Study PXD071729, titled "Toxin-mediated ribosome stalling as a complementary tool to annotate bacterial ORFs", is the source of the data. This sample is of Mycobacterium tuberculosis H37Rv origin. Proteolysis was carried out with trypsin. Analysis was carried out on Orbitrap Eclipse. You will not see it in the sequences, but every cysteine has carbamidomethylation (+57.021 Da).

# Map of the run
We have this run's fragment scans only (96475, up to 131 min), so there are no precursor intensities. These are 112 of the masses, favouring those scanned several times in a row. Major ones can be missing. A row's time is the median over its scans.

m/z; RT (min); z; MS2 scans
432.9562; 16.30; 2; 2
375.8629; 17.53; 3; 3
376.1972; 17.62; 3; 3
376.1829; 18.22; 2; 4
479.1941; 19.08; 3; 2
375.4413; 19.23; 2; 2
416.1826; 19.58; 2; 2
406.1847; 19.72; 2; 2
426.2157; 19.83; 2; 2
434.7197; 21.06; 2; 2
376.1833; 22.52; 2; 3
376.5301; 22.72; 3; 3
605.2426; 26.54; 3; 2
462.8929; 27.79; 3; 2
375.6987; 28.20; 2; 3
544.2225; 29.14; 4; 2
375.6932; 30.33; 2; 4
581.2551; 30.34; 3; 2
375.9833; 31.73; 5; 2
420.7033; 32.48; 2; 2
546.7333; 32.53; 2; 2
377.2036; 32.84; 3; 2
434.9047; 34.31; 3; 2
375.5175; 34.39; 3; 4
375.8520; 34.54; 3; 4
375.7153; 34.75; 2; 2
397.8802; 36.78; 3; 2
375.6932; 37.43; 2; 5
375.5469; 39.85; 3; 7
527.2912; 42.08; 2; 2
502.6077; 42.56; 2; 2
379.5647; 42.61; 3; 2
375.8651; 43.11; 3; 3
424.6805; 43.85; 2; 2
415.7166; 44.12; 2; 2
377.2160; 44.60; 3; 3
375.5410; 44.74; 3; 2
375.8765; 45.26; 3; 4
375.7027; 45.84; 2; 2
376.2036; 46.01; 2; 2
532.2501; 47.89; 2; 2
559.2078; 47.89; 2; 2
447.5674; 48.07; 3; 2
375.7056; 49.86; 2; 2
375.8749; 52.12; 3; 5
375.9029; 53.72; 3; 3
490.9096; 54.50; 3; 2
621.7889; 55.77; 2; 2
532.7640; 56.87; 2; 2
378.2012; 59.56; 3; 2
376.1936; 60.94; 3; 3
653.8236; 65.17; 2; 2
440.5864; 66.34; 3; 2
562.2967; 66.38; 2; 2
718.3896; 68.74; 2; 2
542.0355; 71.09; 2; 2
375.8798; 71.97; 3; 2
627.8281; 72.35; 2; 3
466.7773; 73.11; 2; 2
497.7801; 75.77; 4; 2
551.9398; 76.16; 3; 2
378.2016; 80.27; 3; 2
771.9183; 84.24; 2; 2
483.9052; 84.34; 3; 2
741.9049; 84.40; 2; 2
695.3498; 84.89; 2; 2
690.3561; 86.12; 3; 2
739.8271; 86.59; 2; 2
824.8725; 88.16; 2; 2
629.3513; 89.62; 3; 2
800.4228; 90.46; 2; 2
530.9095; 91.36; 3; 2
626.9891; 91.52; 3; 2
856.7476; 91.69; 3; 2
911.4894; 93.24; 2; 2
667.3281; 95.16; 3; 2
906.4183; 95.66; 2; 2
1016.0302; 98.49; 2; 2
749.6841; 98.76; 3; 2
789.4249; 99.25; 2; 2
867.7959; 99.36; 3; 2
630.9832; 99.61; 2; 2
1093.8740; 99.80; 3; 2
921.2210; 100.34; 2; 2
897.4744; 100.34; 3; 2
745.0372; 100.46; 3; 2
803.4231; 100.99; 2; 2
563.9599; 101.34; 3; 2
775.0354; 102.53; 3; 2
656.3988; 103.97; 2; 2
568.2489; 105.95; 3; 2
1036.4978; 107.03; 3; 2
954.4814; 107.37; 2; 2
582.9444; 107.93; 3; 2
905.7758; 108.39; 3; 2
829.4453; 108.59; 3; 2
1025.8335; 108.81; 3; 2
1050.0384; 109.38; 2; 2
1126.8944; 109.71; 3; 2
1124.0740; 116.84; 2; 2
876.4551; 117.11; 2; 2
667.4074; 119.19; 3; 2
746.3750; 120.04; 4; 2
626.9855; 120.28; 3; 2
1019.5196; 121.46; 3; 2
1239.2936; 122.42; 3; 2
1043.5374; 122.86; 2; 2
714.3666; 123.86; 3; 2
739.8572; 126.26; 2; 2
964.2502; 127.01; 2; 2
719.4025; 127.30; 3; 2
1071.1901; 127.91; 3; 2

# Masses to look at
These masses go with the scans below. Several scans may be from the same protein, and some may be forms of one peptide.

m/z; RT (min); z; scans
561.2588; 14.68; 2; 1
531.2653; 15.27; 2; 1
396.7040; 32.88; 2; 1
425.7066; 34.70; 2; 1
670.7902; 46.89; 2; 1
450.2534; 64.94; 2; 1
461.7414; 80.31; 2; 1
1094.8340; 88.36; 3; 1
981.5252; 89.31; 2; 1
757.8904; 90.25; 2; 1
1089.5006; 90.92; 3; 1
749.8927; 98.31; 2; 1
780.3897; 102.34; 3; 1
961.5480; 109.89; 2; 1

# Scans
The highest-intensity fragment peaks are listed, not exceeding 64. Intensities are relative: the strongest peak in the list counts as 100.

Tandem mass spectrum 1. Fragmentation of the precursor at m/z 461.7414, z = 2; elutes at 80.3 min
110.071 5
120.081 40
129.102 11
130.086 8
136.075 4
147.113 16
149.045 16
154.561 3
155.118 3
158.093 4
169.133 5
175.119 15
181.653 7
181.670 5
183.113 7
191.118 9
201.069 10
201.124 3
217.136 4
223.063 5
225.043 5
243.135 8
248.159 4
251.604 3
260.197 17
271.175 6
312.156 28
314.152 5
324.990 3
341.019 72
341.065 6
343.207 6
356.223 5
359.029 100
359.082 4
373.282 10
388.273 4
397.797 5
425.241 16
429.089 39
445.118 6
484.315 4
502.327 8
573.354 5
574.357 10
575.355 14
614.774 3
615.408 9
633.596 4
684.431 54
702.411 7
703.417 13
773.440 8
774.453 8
Peak identities: 147.113 = y1 +K, 260.197 = y2 +L, 373.282 = y3 +L, 502.327 = y4 +E, 615.408 = y5 +I, 129.102 = y1-H2O, 130.086 = y1-NH3, 484.315 = y4-H2O
Call: M[Oxidation]CIELLK
Est. probability: 90%

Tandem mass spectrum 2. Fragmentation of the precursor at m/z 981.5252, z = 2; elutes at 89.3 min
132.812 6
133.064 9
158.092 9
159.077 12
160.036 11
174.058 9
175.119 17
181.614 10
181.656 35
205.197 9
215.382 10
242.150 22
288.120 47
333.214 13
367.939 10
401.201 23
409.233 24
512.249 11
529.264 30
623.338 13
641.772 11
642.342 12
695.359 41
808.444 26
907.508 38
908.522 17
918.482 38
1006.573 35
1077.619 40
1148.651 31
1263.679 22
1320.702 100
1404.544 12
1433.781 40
Peak identities: 175.119 = y1 +R, 409.233 = y3 +PH, 695.359 = y7, 808.444 = y8 +I, 907.508 = y9 +V, 1006.573 = y10 +V, 1077.619 = y11 +A, 1148.651 = y12 +A, 1263.679 = y13 +D, 1320.702 = y14 +G, 1433.781 = y15 +I, 159.077 = b2 +TG, 288.120 = b3 +E, 401.201 = b4 +L, 529.264 = b5 +Q, 642.342 = b6 +I, 158.092 = y1-NH3, 623.338 = y13-H2O++, 242.150 = int(LQ)
Call: TGELQIGDAAVVIGASAPHR
Est. probability: 99%

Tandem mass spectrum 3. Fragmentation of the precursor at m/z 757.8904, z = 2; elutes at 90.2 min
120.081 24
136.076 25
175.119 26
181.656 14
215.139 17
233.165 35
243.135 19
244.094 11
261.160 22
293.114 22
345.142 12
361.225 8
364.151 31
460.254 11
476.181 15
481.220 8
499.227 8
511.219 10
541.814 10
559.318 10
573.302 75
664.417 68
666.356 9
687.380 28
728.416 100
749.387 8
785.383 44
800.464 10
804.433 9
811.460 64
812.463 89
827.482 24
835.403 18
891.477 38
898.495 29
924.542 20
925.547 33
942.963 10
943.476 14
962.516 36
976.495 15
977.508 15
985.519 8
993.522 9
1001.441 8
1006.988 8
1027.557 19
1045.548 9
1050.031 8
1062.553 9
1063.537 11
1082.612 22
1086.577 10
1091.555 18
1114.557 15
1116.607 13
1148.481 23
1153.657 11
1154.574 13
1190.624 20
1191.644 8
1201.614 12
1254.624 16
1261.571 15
Peak identities: 175.119 = y1 +R, 728.416 = y6, 891.477 = y7 +Y, 962.516 = y8 +A, 1091.555 = y9 +E, 1254.624 = y10 +Y, 261.160 = b2 +LF, 664.417 = y6-CH4SO, 827.482 = y7-CH4SO, 1027.557 = y9-CH4SO, 1190.624 = y10-CH4SO, 233.165 = a2, 749.387 = precursor-NH3++, 364.151 = int(YEA), 511.219 = int(FYEA), 120.081 = immonium F, 136.076 = immonium Y
Call: LFYEAYPPM[Oxidation]VIR
Est. probability: 99%

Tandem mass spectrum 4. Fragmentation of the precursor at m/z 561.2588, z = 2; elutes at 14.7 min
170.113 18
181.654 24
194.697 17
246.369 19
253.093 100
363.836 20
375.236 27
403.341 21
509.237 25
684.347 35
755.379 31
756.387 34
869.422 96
Peak identities: 375.236 = y3 +VTR, 684.347 = y6 +GHD, 755.379 = y7 +A, 869.422 = y8 +N, 253.093 = b2 +DH
Call: DHNAGHDVTR
Est. probability: 90%

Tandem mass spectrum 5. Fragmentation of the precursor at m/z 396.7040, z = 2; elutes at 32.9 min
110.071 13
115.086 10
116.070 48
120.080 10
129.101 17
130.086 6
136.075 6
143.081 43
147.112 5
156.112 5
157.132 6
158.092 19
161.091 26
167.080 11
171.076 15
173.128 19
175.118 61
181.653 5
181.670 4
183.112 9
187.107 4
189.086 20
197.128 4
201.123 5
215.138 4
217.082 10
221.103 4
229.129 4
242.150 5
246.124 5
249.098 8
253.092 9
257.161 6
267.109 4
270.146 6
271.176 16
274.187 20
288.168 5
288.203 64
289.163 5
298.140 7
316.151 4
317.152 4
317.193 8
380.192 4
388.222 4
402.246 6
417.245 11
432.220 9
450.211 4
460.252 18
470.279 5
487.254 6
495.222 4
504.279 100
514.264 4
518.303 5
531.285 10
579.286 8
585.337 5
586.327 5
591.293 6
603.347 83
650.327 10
Peak identities: 175.118 = y1 +R, 317.193 = y3 +AA, 432.220 = y4 +D, 579.286 = y5 +F, 650.327 = y6 +A, 143.081 = b2 +AA, 158.092 = y1-NH3, 229.129 = y2-NH3, 317.152 = y6-NH3++, 115.086 = a2, 120.080 = immonium F
Call: AAAFDAAR
Est. probability: 99%

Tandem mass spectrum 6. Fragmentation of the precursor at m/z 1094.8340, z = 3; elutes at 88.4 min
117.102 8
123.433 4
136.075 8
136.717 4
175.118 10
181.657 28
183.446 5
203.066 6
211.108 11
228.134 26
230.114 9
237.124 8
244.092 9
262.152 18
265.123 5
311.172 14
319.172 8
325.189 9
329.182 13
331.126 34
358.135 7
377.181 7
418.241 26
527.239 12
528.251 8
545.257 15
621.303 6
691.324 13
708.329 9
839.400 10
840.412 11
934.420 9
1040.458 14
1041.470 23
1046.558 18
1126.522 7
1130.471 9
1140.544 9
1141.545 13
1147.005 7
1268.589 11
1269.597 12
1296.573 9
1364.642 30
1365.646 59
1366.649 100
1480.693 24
Peak identities: 175.118 = y1 +R, 262.152 = y2 +S, 377.181 = y3 +D, 1130.471 = y9, 228.134 = b2 +VQ, 329.182 = b3 +T, 211.108 = b2-NH3, 311.172 = b3-H2O, 136.075 = immonium Y
Call: VQTYTVAYTAQFHNPLTTDNQM[Oxidation]SYNDSR picked at isotope +1
Est. probability: 60%

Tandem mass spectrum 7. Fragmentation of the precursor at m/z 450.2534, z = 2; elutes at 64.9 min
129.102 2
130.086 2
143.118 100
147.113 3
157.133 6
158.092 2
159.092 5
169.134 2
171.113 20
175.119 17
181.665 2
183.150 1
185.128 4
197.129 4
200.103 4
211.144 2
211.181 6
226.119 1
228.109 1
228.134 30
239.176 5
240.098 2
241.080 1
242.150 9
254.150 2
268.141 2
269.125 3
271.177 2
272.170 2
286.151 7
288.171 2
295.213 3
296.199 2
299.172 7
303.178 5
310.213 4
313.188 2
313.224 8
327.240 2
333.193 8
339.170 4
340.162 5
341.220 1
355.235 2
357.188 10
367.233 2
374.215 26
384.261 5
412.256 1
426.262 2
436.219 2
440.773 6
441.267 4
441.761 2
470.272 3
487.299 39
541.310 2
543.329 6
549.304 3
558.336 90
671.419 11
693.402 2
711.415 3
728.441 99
Peak identities: 147.113 = y1 +K, 333.193 = y2 +W, 543.329 = y4 +PI, 272.170 = y4++, 129.102 = y1-H2O, 130.086 = y1-NH3, 313.188 = y5-NH3++, 240.098 = b2-H2O, 241.080 = b2-NH3, 339.170 = b3-H2O, 436.219 = b4-H2O, 549.304 = b5-H2O, 159.092 = immonium W
Call: QEVPIWK
Est. probability: 85%
Further peaks fit a co-eluting peptide: GIGLAIAQR, charge 2, m/z 449.78; its peaks: 171.113 = b2, 175.119 = y1, 228.134 = b3, 303.178 = y2, 341.220 = b4, 374.215 = y3, 412.256 = b5, 487.299 = y4, 558.336 = y5, 671.419 = y6, 728.441 = y7

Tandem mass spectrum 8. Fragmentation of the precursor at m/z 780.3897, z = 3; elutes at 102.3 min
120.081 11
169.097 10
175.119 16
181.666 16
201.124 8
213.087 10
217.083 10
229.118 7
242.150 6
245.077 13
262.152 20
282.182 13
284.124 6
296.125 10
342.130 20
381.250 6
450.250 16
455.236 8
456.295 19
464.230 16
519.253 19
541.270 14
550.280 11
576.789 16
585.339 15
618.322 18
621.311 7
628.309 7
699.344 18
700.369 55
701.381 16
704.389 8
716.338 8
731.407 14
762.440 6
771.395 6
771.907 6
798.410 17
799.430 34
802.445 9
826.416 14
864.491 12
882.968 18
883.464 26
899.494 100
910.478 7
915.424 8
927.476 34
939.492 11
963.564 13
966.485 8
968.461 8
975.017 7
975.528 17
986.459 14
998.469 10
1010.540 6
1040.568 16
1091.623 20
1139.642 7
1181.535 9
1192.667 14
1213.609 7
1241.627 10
Peak identities: 175.119 = y1 +R, 262.152 = y2 +S, 519.253 = y5 +AAD, 618.322 = y6 +V, 731.407 = y7 +L, 802.445 = y8 +A, 899.494 = y9 +P, 450.250 = y9++, 927.476 = y19++, 915.424 = b9, 986.459 = b10 +A, 242.150 = int(VAA), 282.182 = int(IPA), 284.124 = int(APD), 342.130 = int(PDE), 381.250 = int(PALV)
Call: EIGWEAGTAAPDEIPALVAADSR
Est. probability: 90%

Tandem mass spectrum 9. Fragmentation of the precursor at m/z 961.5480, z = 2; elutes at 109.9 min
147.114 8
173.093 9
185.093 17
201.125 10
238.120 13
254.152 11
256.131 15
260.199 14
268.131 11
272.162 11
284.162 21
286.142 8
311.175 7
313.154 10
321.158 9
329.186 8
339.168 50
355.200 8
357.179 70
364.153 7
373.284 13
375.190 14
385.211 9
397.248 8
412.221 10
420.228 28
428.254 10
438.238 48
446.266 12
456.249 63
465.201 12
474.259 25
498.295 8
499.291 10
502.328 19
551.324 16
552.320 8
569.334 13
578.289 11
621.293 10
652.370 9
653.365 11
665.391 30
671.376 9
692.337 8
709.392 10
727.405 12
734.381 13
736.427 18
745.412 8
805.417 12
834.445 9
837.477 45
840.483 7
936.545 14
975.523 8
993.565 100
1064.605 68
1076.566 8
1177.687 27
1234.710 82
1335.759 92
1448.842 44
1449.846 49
Peak identities: 147.114 = y1 +K, 260.199 = y2 +L, 373.284 = y3 +I, 502.328 = y4 +E, 665.391 = y5 +Y, 736.427 = y6 +A, 837.477 = y7 +T, 936.545 = y8 +V, 993.565 = y9 +G, 1064.605 = y10 +A, 1177.687 = y11 +L, 1234.710 = y12 +G, 1335.759 = y13 +T, 1448.842 = y14 +I, 173.093 = b2 +AT, 375.190 = b4 +TT, 474.259 = b5 +V, 745.412 = b8 +ITG, 256.131 = b3-H2O, 357.179 = b4-H2O, 456.249 = b5-H2O, 569.334 = b6-H2O, 727.405 = b8-H2O, 840.483 = b9-H2O, 446.266 = a5, 201.125 = int(TV), 254.152 = int(ITG-H2O), 272.162 = int(ITG), 329.186 = int(AGVT), 364.153 = int(AYE), 465.201 = int(TAYE), 1449.846 = y14 iso1
Call: ATTTVITGLAGVTAYEILK
Est. probability: 99%

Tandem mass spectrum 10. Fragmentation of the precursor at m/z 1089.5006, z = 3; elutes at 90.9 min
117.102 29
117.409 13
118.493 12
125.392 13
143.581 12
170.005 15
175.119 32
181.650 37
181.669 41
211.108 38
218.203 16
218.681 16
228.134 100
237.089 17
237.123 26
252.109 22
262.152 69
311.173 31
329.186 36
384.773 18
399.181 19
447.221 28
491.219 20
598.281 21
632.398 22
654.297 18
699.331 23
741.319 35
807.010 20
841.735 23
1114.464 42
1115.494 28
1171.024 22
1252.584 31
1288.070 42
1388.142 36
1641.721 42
Peak identities: 175.119 = y1 +R, 262.152 = y2 +S, 491.219 = y4 +ND, 654.297 = y5 +Y, 741.319 = y6 +S, 1114.464 = y9 +NQM, 1641.721 = y14, 1171.024 = y20++, 1288.070 = y22++ +AY, 1388.142 = y24++ +TV, 228.134 = b2 +VQ, 329.186 = b3 +T, 211.108 = b2-NH3, 311.173 = b3-H2O
Call: VQTYTVAYTAQFHN[Deamidated]PLTTDNQMSYNDSR
Est. probability: 70%
Not ruled out: VQTYTVAYTAQ[Deamidated]FHNPLTTDNQMSYNDSR [15%]

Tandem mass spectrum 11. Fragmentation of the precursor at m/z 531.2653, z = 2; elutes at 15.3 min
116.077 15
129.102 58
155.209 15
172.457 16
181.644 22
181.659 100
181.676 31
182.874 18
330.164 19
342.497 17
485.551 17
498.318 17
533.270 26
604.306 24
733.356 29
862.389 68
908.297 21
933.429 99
Peak identities: 533.270 = y5, 604.306 = y6 +A, 733.356 = y7 +E, 862.389 = y8 +E, 933.429 = y9 +A
Call: KAEEAAESAR
Est. probability: 99%

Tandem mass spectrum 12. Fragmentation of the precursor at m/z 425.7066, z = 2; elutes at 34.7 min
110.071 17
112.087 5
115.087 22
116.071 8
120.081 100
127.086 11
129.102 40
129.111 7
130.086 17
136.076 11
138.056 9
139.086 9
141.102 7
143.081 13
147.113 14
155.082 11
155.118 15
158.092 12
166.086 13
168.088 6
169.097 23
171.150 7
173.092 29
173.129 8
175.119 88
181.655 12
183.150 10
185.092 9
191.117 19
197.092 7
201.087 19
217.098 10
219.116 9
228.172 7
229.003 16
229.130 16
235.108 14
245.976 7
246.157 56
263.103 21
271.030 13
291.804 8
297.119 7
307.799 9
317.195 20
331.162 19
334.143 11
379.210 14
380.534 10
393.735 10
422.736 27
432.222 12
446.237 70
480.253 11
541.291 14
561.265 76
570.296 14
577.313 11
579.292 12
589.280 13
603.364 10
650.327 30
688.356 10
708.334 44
Peak identities: 175.119 = y1 +R, 246.157 = y2 +A, 446.237 = y4 +AE, 561.265 = y5 +D, 708.334 = y6 +F, 143.081 = b2 +AA, 158.092 = y1-NH3, 229.130 = y2-NH3, 115.087 = a2, 173.092 = int(AE-CO), 191.117 = int(AF-CO), 201.087 = int(AE), 219.116 = int(AF), 235.108 = int(FD-CO), 263.103 = int(FD), 334.143 = int(AFD), 112.087 = immonium R-NH3, 120.081 = immonium F
Call: AAFDAEAR
Est. probability: 75%
Not ruled out: AEAFDAAR [5%]

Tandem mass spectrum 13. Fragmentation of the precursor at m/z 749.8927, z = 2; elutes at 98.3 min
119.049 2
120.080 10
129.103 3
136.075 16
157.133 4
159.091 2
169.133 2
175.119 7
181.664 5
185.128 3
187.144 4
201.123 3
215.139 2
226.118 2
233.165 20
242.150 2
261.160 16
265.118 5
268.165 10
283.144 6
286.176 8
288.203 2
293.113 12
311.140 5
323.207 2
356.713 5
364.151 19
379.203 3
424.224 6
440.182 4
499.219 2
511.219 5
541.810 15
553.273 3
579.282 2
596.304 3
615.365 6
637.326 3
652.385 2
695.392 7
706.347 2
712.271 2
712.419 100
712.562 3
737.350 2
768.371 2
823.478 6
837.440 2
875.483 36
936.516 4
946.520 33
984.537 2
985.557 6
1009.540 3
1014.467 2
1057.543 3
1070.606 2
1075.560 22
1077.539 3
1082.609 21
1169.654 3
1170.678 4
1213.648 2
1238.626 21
Compared with scan 3, the neutral mass is about 16.00 Da lighter. Recurring here: that scan's b2 and y1. Shifted by that mass: scan 3's y6 to 712.419, y7 to 875.483, y8 to 946.520, y9 to 1075.560, y10 to 1238.626.
Peak identities: 175.119 = y1 +R, 288.203 = y2 +I, 615.365 = y5 +PMV, 712.419 = y6 +P, 356.713 = y6++, 875.483 = y7 +Y, 946.520 = y8 +A, 1075.560 = y9 +E, 1238.626 = y10 +Y, 261.160 = b2 +LF, 424.224 = b3 +Y, 553.273 = b4 +E, 695.392 = y6-NH3, 1057.543 = y9-H2O, 233.165 = a2, 265.118 = int(YE-CO), 283.144 = int(FY-CO), 293.113 = int(YE), 311.140 = int(FY), 364.151 = int(YEA), 440.182 = int(FYE), 511.219 = int(FYEA), 120.080 = immonium F, 136.075 = immonium Y
Call: LFYEAYPPMVIR
Est. probability: 99%

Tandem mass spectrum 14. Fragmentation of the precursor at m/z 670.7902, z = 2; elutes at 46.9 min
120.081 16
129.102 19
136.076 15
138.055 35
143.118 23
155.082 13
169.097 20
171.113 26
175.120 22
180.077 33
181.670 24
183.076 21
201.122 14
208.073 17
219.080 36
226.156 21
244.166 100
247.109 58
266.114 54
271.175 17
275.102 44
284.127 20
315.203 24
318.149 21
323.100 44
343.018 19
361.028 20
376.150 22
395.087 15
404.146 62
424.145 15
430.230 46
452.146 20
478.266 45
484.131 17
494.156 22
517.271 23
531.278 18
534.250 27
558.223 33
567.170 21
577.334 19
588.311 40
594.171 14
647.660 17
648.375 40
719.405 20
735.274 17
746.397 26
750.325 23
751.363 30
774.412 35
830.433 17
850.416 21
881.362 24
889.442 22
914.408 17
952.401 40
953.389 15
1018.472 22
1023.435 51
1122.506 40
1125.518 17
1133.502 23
Peak identities: 175.120 = y1 +R, 534.250 = y4 +MNN, 750.325 = y6 +TD, 881.362 = y7 +M, 952.401 = y8 +A, 1023.435 = y9 +A, 1122.506 = y10 +V, 219.080 = b2 +AM[Oxidation], 318.149 = b3 +V, 155.082 = b2-CH4SO
Call: AM[Oxidation]VAAMTDMNNR
Est. probability: 99%

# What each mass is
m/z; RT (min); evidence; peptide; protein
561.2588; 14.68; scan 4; DHNAGHDVTR; moaE1
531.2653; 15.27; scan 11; KAEEAAESAR; Conserved protein (P96874)
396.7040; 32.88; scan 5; AAAFDAAR; a variant or close relative of moaE1
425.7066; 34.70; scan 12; AAFDAEAR (uncertain); -
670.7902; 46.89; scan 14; AM[Oxidation]VAAMTDMNNR; cut6
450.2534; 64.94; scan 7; QEVPIWK; moaE1
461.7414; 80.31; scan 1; M[Oxidation]CIELLK; moaE1
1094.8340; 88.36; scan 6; VQTYTVAYTAQFHNPLTTDNQM[Oxidation]SYNDSR picked at isotope +1 (uncertain); cut6, if the peptide is right
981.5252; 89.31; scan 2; TGELQIGDAAVVIGASAPHR; moaE1
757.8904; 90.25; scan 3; LFYEAYPPM[Oxidation]VIR; moaE1
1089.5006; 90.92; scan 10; VQTYTVAYTAQFHN[Deamidated]PLTTDNQMSYNDSR (uncertain); cut6
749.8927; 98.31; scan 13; LFYEAYPPMVIR; moaE1
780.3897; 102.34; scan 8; EIGWEAGTAAPDEIPALVAADSR; eccE3
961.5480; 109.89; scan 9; ATTTVITGLAGVTAYEILK; Conserved protein (P96874)

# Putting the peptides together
- Scans 1, 2, 3, 4, 5, 7 and 13: 6 peptides of Molybdopterin synthase catalytic subunit 1 (moaE1, P9WJR3) or of its close relatives.
- Scans 9 and 11: 2 peptides of Conserved protein (Rv3269, P96874). These scans cover residues 10-28 and 53-62 of its 93 residues.
- Scans 10 and 14: 2 peptides of Carboxylesterase/lipase Culp6 (cut6, O53581). These scans cover residues 119-146 and 152-163 of its 336 residues. Scan 6 may belong here too.